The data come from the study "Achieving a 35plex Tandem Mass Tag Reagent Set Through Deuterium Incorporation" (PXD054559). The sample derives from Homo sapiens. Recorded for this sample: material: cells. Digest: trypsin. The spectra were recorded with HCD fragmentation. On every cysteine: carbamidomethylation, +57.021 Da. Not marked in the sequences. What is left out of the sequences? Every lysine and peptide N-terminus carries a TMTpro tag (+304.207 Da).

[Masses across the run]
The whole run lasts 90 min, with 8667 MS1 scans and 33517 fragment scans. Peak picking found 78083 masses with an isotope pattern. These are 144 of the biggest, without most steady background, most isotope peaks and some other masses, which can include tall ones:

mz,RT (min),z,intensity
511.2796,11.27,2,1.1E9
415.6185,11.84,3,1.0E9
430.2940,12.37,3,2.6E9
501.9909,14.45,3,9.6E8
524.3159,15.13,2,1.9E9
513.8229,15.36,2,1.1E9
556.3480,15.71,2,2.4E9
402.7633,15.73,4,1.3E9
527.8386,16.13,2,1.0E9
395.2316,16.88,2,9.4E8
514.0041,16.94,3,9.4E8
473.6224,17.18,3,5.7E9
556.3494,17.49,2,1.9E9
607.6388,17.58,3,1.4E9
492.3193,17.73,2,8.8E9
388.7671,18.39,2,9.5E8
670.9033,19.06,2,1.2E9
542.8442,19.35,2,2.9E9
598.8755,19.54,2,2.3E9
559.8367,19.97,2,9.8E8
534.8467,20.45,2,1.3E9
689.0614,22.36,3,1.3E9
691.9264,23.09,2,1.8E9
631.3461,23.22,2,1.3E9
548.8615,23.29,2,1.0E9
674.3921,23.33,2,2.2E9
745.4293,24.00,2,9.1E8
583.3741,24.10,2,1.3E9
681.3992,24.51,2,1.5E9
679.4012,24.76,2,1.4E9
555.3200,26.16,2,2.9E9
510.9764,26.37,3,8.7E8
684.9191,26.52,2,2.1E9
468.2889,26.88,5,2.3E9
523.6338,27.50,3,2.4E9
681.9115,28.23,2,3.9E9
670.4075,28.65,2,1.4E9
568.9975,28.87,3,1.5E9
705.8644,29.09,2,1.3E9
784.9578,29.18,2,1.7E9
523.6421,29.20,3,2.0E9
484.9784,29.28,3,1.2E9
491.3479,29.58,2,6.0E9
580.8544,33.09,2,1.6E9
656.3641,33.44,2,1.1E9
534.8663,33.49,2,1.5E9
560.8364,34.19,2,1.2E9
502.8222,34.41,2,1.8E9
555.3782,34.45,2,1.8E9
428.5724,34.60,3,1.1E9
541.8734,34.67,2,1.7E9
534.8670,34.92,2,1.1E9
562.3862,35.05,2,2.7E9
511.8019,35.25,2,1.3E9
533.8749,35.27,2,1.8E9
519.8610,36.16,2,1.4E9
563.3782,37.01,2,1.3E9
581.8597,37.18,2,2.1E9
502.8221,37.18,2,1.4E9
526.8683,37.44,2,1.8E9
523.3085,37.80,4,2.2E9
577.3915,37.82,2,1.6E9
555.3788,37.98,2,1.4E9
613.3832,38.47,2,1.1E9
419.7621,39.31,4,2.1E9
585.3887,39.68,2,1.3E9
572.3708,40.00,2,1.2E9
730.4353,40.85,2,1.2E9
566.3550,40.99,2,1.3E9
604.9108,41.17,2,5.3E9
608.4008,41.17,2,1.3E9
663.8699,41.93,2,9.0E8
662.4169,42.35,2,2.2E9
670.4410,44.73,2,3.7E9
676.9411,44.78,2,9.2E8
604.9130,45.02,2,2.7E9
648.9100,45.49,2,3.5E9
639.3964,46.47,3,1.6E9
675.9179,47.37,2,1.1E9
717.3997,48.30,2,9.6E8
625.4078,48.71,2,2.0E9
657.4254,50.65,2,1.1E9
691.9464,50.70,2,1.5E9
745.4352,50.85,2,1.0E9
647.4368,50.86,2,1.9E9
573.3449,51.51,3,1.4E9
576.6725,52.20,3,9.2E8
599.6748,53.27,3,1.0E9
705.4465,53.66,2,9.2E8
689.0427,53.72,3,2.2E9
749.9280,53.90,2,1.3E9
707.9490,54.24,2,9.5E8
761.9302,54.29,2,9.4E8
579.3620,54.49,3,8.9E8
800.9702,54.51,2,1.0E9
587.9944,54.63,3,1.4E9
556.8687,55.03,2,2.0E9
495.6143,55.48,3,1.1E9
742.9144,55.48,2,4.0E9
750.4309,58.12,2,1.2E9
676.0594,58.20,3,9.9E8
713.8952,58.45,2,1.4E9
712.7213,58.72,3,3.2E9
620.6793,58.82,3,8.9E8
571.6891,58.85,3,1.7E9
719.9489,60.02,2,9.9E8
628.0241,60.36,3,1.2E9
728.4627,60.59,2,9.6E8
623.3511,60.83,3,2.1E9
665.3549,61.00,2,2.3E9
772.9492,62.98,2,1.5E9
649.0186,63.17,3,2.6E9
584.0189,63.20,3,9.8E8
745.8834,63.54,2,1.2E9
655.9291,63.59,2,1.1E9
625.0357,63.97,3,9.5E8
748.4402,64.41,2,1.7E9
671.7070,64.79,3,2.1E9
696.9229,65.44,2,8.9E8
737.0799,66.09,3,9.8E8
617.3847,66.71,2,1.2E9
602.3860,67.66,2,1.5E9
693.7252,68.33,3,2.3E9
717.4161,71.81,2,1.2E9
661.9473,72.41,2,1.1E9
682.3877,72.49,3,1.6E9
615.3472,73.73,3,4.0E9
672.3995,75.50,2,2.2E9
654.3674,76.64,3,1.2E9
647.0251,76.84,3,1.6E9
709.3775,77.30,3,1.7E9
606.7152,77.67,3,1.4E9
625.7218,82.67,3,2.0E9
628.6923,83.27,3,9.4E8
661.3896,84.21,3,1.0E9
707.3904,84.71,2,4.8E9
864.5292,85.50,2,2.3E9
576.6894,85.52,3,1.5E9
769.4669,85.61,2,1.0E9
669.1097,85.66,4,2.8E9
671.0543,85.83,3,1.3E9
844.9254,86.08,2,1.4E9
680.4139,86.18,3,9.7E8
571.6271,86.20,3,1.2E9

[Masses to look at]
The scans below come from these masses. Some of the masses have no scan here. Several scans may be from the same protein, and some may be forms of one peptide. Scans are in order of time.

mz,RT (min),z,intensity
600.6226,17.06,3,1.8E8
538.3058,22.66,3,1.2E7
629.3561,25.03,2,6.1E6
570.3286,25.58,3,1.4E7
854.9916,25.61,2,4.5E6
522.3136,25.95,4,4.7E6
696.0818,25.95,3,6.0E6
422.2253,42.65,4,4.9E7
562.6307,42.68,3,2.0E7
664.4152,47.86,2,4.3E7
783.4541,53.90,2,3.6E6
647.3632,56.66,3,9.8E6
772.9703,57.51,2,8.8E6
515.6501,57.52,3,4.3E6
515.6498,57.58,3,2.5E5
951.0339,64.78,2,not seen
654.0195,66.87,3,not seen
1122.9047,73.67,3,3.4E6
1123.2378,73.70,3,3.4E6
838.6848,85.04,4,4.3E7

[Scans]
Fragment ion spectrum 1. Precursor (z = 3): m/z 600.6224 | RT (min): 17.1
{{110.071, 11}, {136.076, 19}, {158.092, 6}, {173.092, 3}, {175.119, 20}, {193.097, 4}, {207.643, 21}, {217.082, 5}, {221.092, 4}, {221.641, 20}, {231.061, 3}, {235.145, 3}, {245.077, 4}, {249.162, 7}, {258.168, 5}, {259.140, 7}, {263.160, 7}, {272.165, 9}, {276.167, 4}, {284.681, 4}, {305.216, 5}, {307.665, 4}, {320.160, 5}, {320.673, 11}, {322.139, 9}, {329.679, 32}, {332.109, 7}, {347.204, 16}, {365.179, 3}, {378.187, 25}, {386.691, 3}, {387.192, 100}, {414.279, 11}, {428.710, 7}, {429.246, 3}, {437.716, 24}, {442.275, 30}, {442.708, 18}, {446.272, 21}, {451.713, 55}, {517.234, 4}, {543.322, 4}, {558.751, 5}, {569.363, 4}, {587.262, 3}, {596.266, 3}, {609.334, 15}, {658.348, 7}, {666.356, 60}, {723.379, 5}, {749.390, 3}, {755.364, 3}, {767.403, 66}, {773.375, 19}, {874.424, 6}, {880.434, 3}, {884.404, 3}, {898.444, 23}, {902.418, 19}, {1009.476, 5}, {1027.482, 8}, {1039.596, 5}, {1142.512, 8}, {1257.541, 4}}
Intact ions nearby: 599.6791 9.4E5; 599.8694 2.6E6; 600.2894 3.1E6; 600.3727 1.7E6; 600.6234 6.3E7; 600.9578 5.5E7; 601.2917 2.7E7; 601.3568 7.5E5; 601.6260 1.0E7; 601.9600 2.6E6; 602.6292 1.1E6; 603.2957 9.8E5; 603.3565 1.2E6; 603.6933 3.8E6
Ion assignments: {"y(1) +R": 175.119, "y(2) +T": 276.167, "y(3) +A": 347.204, "y(4) +V": 446.272, "y(5) +Y": 609.334, "y(6) +G": 666.356, "y(7) +T": 767.403, "y(8) +M": 898.444, "y(9) +E": 1027.482, "y(10) +D": 1142.512, "y(11) +D": 1257.541, "b(1) +H": 442.275, "b(1)²⁺": 221.641, "b(2) +T": 543.322, "b(2)²⁺": 272.165, "b(3) +D": 658.348, "b(3)²⁺": 329.679, "b(4) +D": 773.375, "b(4)²⁺": 387.192, "b(5) +E": 902.418, "b(5)²⁺": 451.713, "b(6)²⁺ +M": 517.234, "b(8)²⁺ +TG": 596.266, "y(1)-NH3": 158.092, "y(2)-NH3": 259.140, "y(4)-NH3": 429.246, "y(7)-H2O": 749.390, "y(8)-H2O": 880.434, "y(9)-H2O": 1009.476, "b(2)-H2O²⁺": 263.160, "b(3)-H2O²⁺": 320.673, "b(4)-H2O": 755.364, "b(4)-H2O²⁺": 378.187, "b(5)-H2O": 884.404, "b(5)-H2O²⁺": 442.708, "b(7)-H2O²⁺": 558.751, "b(8)-H2O²⁺": 587.262, "a(1)": 414.279, "a(5)": 874.424, "internal AT": 173.092, "internal GY-CO": 193.097, "internal TD": 217.082, "internal GY": 221.092, "internal DD": 231.061, "internal DE": 245.077, "internal GYV": 320.160, "internal TGY": 322.139, "internal TDD": 332.109, "imm. H": 110.071, "imm. Y": 136.076, "cleaved tag": 305.216}
Proposed sequence: HTDDEMTGYVATR
Confidence in the match: almost certain, 99%

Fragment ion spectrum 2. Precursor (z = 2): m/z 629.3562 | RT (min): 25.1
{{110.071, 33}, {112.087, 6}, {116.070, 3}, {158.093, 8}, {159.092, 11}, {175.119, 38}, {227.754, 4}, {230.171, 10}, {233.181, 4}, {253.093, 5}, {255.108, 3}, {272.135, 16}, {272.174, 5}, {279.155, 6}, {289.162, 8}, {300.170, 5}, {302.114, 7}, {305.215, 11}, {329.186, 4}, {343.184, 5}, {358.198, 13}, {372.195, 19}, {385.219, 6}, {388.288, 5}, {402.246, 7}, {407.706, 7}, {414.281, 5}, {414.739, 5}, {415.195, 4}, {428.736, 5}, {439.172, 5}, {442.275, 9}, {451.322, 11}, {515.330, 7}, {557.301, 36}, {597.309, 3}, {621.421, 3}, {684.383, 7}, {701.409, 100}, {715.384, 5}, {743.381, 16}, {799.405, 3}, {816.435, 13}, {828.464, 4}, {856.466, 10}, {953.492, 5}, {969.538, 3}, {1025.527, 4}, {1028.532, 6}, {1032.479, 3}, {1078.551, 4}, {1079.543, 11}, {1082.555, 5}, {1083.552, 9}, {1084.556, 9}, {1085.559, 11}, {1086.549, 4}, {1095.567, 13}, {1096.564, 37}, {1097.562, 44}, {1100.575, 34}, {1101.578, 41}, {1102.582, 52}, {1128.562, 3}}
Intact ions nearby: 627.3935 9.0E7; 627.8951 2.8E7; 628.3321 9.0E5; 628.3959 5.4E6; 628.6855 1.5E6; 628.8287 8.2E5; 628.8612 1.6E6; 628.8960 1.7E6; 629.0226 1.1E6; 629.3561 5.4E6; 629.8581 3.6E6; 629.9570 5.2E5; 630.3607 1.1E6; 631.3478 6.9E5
Ion assignments: {"y(1) +R": 175.119, "y(2) +N": 289.162, "y(3) +I": 402.246, "y(4) +I": 515.330, "y(5) +W": 701.409, "y(6) +D": 816.435, "b(1) +H": 442.275, "b(2) +D": 557.301, "b(3) +W": 743.381, "b(4) +I": 856.466, "b(4)²⁺": 428.736, "y(1)-NH3": 158.093, "y(2)-NH3": 272.135, "y(3)-NH3": 385.219, "y(5)-NH3": 684.383, "y(6)-NH3": 799.405, "a(1)": 414.281, "a(3)": 715.384, "a(4)": 828.464, "internal WI-CO": 272.174, "internal WI": 300.170, "internal DW": 302.114, "internal DWI": 415.195, "imm. H": 110.071, "imm. R-NH3": 112.087, "imm. W": 159.092, "cleaved tag": 305.215}
Proposed sequence: HDWIINR
Confidence in the match: almost certain, 99%

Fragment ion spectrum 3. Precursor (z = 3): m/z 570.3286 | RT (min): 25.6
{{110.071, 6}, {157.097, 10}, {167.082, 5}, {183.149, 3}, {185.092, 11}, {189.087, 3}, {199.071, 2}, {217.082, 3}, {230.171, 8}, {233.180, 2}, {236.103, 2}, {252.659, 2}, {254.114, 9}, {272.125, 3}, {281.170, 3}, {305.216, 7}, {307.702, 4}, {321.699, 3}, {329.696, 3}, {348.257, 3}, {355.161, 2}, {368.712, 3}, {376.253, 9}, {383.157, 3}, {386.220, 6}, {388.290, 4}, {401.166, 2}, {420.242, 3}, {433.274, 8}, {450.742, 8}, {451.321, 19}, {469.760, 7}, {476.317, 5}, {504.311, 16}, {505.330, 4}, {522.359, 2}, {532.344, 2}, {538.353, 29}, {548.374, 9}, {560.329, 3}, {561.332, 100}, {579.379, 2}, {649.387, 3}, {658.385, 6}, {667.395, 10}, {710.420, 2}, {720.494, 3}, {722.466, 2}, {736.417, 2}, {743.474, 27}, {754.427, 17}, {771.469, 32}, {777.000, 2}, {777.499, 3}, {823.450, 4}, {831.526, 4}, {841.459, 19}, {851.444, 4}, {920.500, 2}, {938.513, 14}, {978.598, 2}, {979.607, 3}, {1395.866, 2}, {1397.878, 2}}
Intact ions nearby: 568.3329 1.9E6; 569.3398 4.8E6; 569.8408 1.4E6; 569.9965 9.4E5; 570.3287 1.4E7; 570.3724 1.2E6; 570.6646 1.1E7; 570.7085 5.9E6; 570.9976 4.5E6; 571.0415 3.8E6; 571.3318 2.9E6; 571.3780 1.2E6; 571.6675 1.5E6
Ion assignments: {"y(1) +K": 451.321, "y(2) +S": 538.353, "y(3) +E": 667.395, "y(4) +S": 754.427, "y(5) +S": 841.459, "y(6) +P": 938.513, "y(6)²⁺": 469.760, "b(1) +A": 376.253, "b(2) +G": 433.274, "b(3) +A": 504.311, "b(4) +G": 561.332, "b(5) +P": 658.385, "b(6) +L": 771.469, "y(3)-H2O": 649.387, "y(4)-H2O": 736.417, "y(4)-H2O²⁺": 368.712, "y(5)-H2O": 823.450, "y(6)-H2O": 920.500, "a(1)": 348.257, "a(3)": 476.317, "a(6)": 743.474, "internal PS-CO": 157.097, "internal PS-H2O": 167.082, "internal PS": 185.092, "internal SE-CO": 189.087, "internal SE-H2O": 199.071, "internal SE": 217.082, "internal PSS-H2O": 254.114, "internal PSS": 272.125, "internal PSSE": 401.166, "cleaved tag": 305.216}
Proposed sequence: AGAGPLPSSESK
Confidence in the match: almost certain, 99%

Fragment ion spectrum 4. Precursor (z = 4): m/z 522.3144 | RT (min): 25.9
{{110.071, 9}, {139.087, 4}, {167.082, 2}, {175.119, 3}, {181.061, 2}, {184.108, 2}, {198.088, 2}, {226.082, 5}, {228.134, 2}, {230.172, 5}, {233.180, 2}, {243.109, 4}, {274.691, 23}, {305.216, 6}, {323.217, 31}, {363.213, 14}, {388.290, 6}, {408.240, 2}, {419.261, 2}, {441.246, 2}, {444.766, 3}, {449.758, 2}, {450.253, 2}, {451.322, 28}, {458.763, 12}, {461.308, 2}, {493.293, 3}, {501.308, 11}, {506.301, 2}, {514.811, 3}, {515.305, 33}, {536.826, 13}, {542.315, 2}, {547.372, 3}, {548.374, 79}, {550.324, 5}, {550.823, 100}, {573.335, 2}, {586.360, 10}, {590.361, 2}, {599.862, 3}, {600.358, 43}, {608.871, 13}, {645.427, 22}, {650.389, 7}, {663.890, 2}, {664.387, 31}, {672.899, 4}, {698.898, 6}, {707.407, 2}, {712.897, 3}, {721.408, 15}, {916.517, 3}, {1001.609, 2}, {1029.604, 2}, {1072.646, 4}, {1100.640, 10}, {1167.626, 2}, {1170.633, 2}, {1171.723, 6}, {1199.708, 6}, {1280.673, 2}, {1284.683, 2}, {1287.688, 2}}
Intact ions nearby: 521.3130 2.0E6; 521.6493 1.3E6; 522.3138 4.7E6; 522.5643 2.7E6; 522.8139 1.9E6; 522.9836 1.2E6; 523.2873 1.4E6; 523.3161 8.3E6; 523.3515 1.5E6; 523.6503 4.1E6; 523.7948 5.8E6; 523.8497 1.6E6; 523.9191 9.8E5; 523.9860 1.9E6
Ion assignments: {"y(1) +K": 451.322, "y(2) +P": 548.374, "y(2)²⁺": 274.691, "y(3) +P": 645.427, "y(3)²⁺": 323.217, "b(2) +RE": 590.361, "b(4)²⁺ +PQ": 408.240, "b(5) +T": 916.517, "b(5)²⁺": 458.763, "b(6) +L": 1029.604, "b(6)²⁺": 515.305, "b(7) +A": 1100.640, "b(7)²⁺": 550.823, "b(8) +V": 1199.708, "b(8)²⁺": 600.358, "b(9)²⁺ +Q": 664.387, "b(10)²⁺ +N": 721.408, "b(2)-NH3": 573.335, "b(5)-H2O²⁺": 449.758, "b(5)-NH3²⁺": 450.253, "b(6)-H2O²⁺": 506.301, "b(7)-NH3²⁺": 542.315, "b(10)-NH3²⁺": 712.897, "a(6)": 1001.609, "a(7)": 1072.646, "internal VQ": 228.134, "internal QN": 243.109, "cleaved tag": 305.216}
Proposed sequence: REPQTLAVQNPPK
Confidence in the match: almost certain, 99%

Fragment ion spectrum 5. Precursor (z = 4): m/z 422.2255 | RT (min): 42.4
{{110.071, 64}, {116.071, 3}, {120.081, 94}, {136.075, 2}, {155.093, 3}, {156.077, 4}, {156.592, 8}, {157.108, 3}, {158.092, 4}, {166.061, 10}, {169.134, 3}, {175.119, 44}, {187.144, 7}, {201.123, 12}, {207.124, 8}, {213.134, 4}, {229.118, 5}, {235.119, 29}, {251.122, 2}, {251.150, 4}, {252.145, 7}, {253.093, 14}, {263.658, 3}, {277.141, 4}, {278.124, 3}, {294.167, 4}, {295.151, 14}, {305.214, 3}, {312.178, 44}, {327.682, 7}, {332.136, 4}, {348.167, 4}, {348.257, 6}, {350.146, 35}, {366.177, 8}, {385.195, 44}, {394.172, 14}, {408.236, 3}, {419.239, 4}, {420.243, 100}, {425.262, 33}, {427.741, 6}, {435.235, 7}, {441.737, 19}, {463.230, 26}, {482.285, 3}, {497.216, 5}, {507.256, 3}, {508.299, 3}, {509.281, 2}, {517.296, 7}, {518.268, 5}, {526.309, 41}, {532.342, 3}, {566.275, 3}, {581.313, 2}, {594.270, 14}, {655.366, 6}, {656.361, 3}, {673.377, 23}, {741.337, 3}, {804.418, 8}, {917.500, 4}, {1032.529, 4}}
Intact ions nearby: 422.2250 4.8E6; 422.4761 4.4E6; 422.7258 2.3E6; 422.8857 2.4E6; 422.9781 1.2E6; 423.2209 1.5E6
Ion assignments: {"y(1) +R": 175.119, "y(2) +H": 312.178, "y(2)²⁺": 156.592, "y(3) +I": 425.262, "y(3)²⁺": 213.134, "y(4) +T": 526.309, "y(4)²⁺": 263.658, "y(5) +F": 673.377, "y(6) +M": 804.418, "y(7) +L": 917.500, "y(8) +D": 1032.529, "b(1) +D": 420.243, "b(2) +P": 517.296, "b(3)²⁺ +H": 327.682, "b(4)²⁺ +D": 385.195, "b(5)²⁺ +L": 441.737, "b(6)²⁺ +M": 507.256, "y(1)-H2O": 157.108, "y(1)-NH3": 158.092, "y(2)-H2O": 294.167, "y(2)-NH3": 295.151, "y(3)-NH3": 408.236, "y(4)-H2O": 508.299, "y(4)-NH3": 509.281, "y(5)-H2O": 655.366, "internal DL-CO": 201.123, "internal PH-CO": 207.124, "internal DL": 229.118, "internal PH": 235.119, "internal IH": 251.150, "internal HD": 253.093, "internal PHD": 350.146, "internal HDL": 366.177, "internal PHDL": 463.230, "internal HDLM": 497.216, "internal PHDLM": 594.270, "internal PHDLMF": 741.337, "imm. H": 110.071, "imm. F": 120.081, "cleaved tag": 305.214}
Proposed sequence: DPHDLMFTIHR
Confidence in the match: almost certain, 99%

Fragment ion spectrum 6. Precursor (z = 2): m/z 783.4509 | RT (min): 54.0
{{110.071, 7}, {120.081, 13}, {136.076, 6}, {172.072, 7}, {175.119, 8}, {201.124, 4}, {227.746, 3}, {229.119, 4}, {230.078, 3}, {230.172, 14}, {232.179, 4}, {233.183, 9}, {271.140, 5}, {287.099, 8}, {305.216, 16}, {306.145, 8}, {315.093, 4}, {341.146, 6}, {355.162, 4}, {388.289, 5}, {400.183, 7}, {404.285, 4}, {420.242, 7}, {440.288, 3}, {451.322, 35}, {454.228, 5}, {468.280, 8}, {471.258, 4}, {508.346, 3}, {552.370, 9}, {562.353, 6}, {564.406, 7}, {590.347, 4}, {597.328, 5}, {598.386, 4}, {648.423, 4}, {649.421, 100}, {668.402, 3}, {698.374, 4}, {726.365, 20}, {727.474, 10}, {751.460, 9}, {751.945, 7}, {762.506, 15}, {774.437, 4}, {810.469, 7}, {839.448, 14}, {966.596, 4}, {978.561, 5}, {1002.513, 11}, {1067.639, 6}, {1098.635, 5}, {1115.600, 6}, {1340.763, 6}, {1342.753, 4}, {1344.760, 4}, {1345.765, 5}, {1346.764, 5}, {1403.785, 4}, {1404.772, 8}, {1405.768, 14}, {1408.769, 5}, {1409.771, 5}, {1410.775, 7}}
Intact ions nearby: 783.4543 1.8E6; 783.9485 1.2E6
Ion assignments: {"y(1) +K": 451.322, "y(2) +L": 564.406, "y(3) +Y": 727.474, "y(6) +EEI": 1098.635, "b(1) +Y": 468.280, "b(2) +E": 597.328, "b(3) +E": 726.365, "b(4) +I": 839.448, "b(5) +Y": 1002.513, "b(6) +L": 1115.600, "a(1)": 440.288, "a(3)": 698.374, "imm. Y": 136.076, "cleaved tag": 305.216}
Proposed sequence: YEEIYLK
Confidence in the match: highly likely, 90%

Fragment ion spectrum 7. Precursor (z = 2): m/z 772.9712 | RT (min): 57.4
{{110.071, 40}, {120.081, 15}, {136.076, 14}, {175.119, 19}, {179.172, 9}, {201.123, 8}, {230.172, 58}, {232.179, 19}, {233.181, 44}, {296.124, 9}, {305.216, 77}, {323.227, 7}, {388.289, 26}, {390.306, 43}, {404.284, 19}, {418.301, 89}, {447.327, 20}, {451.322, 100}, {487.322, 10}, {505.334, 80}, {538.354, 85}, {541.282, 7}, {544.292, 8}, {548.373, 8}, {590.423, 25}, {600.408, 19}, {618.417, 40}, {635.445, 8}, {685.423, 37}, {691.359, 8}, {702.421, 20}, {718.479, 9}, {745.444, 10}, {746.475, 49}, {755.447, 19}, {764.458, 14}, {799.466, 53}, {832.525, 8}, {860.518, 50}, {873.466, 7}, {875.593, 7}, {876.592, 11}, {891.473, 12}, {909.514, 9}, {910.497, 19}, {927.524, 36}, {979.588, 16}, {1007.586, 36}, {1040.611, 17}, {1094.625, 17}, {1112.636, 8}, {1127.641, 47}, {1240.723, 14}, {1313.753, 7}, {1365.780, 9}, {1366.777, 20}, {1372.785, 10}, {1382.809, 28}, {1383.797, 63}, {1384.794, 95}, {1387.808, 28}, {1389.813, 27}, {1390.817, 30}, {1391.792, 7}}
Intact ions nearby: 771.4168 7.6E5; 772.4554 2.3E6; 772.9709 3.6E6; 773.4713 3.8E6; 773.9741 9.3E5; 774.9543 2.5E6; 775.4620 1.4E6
Ion assignments: {"y(1) +K": 451.322, "y(2) +S": 538.354, "y(3) +F": 685.423, "y(4) +N": 799.466, "y(5) +Q": 927.524, "y(6) +I": 1040.611, "y(7) +S": 1127.641, "b(1) +L": 418.301, "b(2) +S": 505.334, "b(3) +I": 618.417, "b(4) +Q": 746.475, "b(5) +N": 860.518, "b(6) +F": 1007.586, "b(7) +S": 1094.625, "y(5)-H2O": 909.514, "y(5)-NH3": 910.497, "b(2)-H2O": 487.322, "b(3)-H2O": 600.408, "a(1)": 390.306, "a(3)": 590.423, "a(4)": 718.479, "a(5)": 832.525, "a(6)": 979.588, "precursor-NH3²⁺": 764.458, "internal SI": 201.123, "imm. F": 120.081, "cleaved tag": 305.216}
Proposed sequence: LSIQNFSK
Confidence in the match: almost certain, 99%

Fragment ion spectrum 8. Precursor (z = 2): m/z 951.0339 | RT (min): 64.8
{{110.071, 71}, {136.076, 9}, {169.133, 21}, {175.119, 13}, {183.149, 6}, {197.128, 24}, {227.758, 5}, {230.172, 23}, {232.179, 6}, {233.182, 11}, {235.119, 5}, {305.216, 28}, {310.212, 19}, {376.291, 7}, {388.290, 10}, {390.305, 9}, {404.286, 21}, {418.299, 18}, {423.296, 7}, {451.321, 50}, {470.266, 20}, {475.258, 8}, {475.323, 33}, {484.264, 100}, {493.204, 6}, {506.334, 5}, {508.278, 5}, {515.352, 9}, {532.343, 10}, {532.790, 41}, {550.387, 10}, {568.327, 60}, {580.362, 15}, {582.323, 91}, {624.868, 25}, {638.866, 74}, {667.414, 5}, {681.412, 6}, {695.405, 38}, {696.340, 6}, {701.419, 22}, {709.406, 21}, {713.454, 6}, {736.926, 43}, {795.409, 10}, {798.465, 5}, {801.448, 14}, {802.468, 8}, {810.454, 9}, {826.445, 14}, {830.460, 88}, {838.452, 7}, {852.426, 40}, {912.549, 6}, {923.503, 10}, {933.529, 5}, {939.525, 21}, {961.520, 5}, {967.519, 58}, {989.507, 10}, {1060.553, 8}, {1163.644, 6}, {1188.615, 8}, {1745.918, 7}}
Ion assignments: {"y(1) +K": 451.321, "y(2) +V": 550.387, "y(3) +Y": 713.454, "y(5) +AQ": 912.549, "b(1) +I": 418.299, "b(2) +N": 532.343, "b(3) +Y": 695.405, "b(4) +M": 826.445, "b(5) +Y": 989.507, "b(6) +A": 1060.553, "b(7) +Q": 1188.615, "a(1)": 390.305, "a(3)": 667.414, "a(5)": 961.520, "imm. Y": 136.076, "cleaved tag": 305.216}
Proposed sequence: INYMYAQYVK
Confidence in the match: highly likely, 90%

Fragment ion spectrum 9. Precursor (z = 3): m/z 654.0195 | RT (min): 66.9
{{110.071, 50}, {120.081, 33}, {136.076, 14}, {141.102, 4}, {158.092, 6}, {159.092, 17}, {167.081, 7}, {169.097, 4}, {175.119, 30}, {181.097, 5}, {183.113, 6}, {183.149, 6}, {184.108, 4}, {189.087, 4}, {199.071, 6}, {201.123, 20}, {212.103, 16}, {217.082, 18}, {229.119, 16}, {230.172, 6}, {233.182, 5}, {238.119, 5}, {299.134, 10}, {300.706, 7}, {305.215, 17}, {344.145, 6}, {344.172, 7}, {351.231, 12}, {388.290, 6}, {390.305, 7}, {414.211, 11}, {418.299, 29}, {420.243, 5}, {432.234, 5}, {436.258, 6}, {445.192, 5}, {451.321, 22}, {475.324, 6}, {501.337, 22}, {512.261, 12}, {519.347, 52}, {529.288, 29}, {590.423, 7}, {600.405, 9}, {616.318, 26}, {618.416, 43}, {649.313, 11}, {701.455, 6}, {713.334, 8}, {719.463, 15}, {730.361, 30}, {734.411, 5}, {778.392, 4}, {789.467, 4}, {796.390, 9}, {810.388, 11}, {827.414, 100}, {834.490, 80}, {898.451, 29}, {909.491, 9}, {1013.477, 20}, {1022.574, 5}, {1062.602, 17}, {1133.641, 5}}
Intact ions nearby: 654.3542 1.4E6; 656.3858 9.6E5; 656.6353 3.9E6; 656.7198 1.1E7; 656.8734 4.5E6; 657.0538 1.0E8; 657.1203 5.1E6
Ion assignments: {"y(1) +R": 175.119, "y(3) +AW": 432.234, "y(4) +P": 529.288, "y(5) +S": 616.318, "y(6) +N": 730.361, "y(7) +P": 827.414, "y(7)²⁺": 414.211, "y(8) +A": 898.451, "y(9) +D": 1013.477, "b(1) +L": 418.299, "b(2) +T": 519.347, "b(3) +V": 618.416, "b(4) +T": 719.463, "b(5) +D": 834.490, "b(7) +LD": 1062.602, "b(8) +A": 1133.641, "y(1)-NH3": 158.092, "y(2)-NH3": 344.172, "y(4)-NH3": 512.261, "y(6)-NH3": 713.334, "y(7)-NH3": 810.388, "b(2)-H2O": 501.337, "b(3)-H2O": 600.405, "b(4)-H2O": 701.455, "a(1)": 390.305, "a(3)": 590.423, "internal AP-CO": 141.102, "internal AP": 169.097, "internal TV-H2O": 183.113, "internal PN-CO": 184.108, "internal TD-CO": 189.087, "internal TD-H2O": 199.071, "internal TV": 201.123, "internal PN": 212.103, "internal TD": 217.082, "internal DL": 229.119, "internal PNS": 299.134, "internal DLD": 344.145, "internal TDLD": 445.192, "imm. W": 159.092, "cleaved tag": 305.215}
Proposed sequence: LTVTDLDAPNSPAWR
Confidence in the match: almost certain, 99%

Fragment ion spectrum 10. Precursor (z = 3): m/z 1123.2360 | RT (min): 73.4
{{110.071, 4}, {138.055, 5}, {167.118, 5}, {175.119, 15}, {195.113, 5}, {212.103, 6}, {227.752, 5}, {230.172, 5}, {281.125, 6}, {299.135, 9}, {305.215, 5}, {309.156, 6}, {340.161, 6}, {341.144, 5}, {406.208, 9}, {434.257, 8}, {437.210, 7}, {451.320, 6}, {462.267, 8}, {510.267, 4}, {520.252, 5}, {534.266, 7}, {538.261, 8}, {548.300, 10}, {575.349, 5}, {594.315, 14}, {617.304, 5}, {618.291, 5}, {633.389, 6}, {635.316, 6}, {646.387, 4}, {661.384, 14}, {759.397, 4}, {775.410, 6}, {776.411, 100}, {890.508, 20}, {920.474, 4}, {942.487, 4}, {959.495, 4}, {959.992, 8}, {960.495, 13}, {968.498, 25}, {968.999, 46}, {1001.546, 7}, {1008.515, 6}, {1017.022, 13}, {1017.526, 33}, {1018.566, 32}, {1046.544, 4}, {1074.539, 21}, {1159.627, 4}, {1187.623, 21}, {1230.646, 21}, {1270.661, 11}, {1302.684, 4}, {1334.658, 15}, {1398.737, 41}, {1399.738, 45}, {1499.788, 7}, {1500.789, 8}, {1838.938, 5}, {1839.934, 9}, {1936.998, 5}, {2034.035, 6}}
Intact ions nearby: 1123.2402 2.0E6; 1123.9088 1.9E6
Ion assignments: {"y(1) +R": 175.119, "y(4) +STV": 462.267, "y(5) +L": 575.349, "y(6) +A": 646.387, "y(8) +PF": 890.508, "y(9) +Q": 1018.566, "y(11) +PD": 1230.646, "y(13) +PA": 1398.737, "y(14) +T": 1499.788, "y(17) +PN[Deamidated]Q": 1839.934, "y(17)²⁺": 920.474, "y(18)²⁺ +P": 968.999, "y(19) +P": 2034.035, "y(19)²⁺": 1017.526, "b(1) +E": 434.257, "b(2) +N": 548.300, "b(3) +L": 661.384, "b(4) +D": 776.411, "b(6) +PS": 960.495, "b(7) +N": 1074.539, "b(8) +L": 1187.623, "b(9) +M[Oxidation]": 1334.658, "y(9)-NH3": 1001.546, "y(18)-H2O²⁺": 959.992, "y(19)-H2O²⁺": 1008.515, "b(6)-H2O": 942.487, "b(9)-CH4SO": 1270.661, "a(3)": 633.389, "a(7)": 1046.544, "a(8)": 1159.627, "internal PP-CO": 167.118, "internal PP": 195.113, "internal PSN-H2O": 281.125, "internal PSN": 299.135, "internal PN[Deamidated]Q": 341.144, "cleaved tag": 305.215, "y(13) isotope": 1399.738, "y(14) isotope": 1500.789}
Proposed sequence: ENLDPSNLM[Oxidation]PPPN[Deamidated]QTPAPDQPFALSTVR
Confidence in the match: about even, 55%
Alternative assignments: ENLDPSNLM[Oxidation]PPPNQTPAPDQPFALSTVR via the M+1 peak [less likely, 25%]; ENLDPSNLM[Oxidation]PPPNQ[Deamidated]TPAPDQPFALSTVR [less likely, 15%]

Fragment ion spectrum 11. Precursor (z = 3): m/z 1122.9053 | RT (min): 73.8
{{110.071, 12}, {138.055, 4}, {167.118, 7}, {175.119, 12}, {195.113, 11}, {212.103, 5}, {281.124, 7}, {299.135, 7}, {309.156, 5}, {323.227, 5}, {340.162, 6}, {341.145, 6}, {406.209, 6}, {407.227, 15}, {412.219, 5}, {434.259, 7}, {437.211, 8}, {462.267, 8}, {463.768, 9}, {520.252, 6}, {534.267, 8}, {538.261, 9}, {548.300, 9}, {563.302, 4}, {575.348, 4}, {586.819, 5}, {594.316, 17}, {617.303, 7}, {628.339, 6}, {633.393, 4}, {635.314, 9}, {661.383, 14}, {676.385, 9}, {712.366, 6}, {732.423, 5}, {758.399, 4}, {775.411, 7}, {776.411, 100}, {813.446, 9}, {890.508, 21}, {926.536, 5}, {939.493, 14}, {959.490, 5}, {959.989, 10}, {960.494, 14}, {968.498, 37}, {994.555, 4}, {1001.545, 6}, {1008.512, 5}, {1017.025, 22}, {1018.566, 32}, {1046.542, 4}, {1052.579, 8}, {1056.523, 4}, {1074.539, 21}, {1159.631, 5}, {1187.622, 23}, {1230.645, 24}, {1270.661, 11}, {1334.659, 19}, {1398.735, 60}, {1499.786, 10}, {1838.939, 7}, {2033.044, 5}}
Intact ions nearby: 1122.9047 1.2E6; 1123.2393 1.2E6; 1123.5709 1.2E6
Ion assignments: {"y(1) +R": 175.119, "y(4) +STV": 462.267, "y(5) +L": 575.348, "y(8) +PFA": 890.508, "y(9) +Q": 1018.566, "y(11) +PD": 1230.645, "y(13) +PA": 1398.735, "y(14) +T": 1499.786, "y(17) +PNQ": 1838.939, "y(18)²⁺ +P": 968.498, "y(19) +P": 2033.044, "y(19)²⁺": 1017.025, "b(1) +E": 434.259, "b(2) +N": 548.300, "b(3) +L": 661.383, "b(4) +D": 776.411, "b(6) +PS": 960.494, "b(7) +N": 1074.539, "b(8) +L": 1187.622, "b(9) +M[Oxidation]": 1334.659, "y(9)-NH3": 1001.545, "y(18)-H2O²⁺": 959.490, "y(18)-NH3²⁺": 959.989, "y(19)-NH3²⁺": 1008.512, "b(4)-H2O": 758.399, "b(7)-H2O": 1056.523, "b(9)-CH4SO": 1270.661, "a(3)": 633.393, "a(7)": 1046.542, "a(8)": 1159.631, "internal PP-CO": 167.118, "internal PP": 195.113, "internal PN": 212.103, "internal PSN-H2O": 281.124, "internal PSN": 299.135, "internal PPN": 309.156, "internal PNQ": 340.162, "internal PDQ": 341.145, "internal PPPN": 406.209, "internal PSNL": 412.219, "internal PPNQ": 437.211, "internal PPPNQ": 534.267, "internal PPNQT": 538.261, "internal PPPNQT": 635.314}
Proposed sequence: ENLDPSNLM[Oxidation]PPPNQTPAPDQPFALSTVR
Confidence in the match: almost certain, 99%

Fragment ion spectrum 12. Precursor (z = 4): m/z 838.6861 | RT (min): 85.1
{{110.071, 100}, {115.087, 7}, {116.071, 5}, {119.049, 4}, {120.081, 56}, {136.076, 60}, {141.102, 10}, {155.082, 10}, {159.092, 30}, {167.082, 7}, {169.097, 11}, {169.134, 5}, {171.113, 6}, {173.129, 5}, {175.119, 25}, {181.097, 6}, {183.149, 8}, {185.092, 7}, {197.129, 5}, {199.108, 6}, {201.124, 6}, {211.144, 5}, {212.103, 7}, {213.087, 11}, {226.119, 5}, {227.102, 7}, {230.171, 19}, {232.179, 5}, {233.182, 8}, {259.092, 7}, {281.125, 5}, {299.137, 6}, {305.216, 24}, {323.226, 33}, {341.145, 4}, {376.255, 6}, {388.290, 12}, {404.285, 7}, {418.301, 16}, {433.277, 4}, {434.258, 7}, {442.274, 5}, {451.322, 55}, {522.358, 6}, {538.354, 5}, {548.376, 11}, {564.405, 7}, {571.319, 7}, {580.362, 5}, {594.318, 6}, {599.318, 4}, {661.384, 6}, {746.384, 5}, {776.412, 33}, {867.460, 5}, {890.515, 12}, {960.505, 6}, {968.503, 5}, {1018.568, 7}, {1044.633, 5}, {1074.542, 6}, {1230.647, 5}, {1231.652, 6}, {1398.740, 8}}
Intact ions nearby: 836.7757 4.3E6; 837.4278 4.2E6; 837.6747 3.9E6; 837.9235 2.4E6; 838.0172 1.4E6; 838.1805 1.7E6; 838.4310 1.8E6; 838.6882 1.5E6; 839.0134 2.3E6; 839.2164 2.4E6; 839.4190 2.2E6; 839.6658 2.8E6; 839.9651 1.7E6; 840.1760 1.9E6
Ion assignments: {"y(1) +R": 175.119, "y(8)": 890.515, "y(9) +Q": 1018.568, "y(11) +PD": 1230.647, "y(13) +PA": 1398.740, "y(18)²⁺": 968.503, "b(1) +E": 434.258, "b(3) +NL": 661.384, "b(4) +D": 776.412, "b(6) +PS": 960.505, "b(7) +N": 1074.542, "internal PSN-H2O": 281.125, "internal PSN": 299.137, "internal PDQ": 341.145, "imm. F": 120.081, "cleaved tag": 305.216, "y(11) isotope": 1231.652}
Proposed sequence: ENLDPSNLMPPPNQTPAPDQPFALSTVR via the M+1 peak
Confidence in the match: highly likely, 90%

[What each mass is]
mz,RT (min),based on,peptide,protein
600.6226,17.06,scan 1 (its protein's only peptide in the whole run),HTDDEMTGYVATR,MAPK14 (rests on one peptide)
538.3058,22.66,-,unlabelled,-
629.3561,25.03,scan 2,HDWIINR,HCCS
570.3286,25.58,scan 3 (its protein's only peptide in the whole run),AGAGPLPSSESK,WRAP73 (rests on one peptide)
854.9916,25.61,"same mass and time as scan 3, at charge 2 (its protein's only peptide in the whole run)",AGAGPLPSSESK,WRAP73 (rests on one peptide)
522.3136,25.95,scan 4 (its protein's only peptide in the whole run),REPQTLAVQNPPK,ERICH1 (rests on one peptide)
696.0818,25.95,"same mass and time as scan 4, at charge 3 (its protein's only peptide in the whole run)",REPQTLAVQNPPK,ERICH1 (rests on one peptide)
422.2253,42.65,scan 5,DPHDLMFTIHR,CDH3
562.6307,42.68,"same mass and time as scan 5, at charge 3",DPHDLMFTIHR,CDH3
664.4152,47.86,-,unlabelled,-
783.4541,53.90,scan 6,YEEIYLK,RB1
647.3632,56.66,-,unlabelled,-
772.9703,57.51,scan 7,LSIQNFSK,RB1
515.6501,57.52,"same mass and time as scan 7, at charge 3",LSIQNFSK,RB1
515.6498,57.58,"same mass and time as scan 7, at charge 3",LSIQNFSK,RB1
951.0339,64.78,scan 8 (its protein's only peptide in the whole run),INYMYAQYVK,PDE5A (rests on one peptide)
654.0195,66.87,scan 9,LTVTDLDAPNSPAWR,CDH3
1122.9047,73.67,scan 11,ENLDPSNLM[Oxidation]PPPNQTPAPDQPFALSTVR,HCCS
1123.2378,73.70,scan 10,ENLDPSNLM[Oxidation]PPPN[Deamidated]QTPAPDQPFALSTVR (modification uncertain),HCCS
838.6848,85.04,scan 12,ENLDPSNLMPPPNQTPAPDQPFALSTVR via the M+1 peak,HCCS

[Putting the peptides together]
- Scans 2, 10, 11 and 12: 2 peptides of Holocytochrome c-type synthase (HCCS, P53701). These scans cover residues 77-104 and 211-217 of its 268 residues.
- Scans 5 and 9: 2 peptides of Cadherin-3 (CDH3, P22223). These scans cover residues 264-274 and 349-363 of its 829 residues.
- Scans 6 and 7: 2 peptides of Retinoblastoma-associated protein (RB1, P06400). These scans cover residues 321-327 and 468-475 of its 928 residues.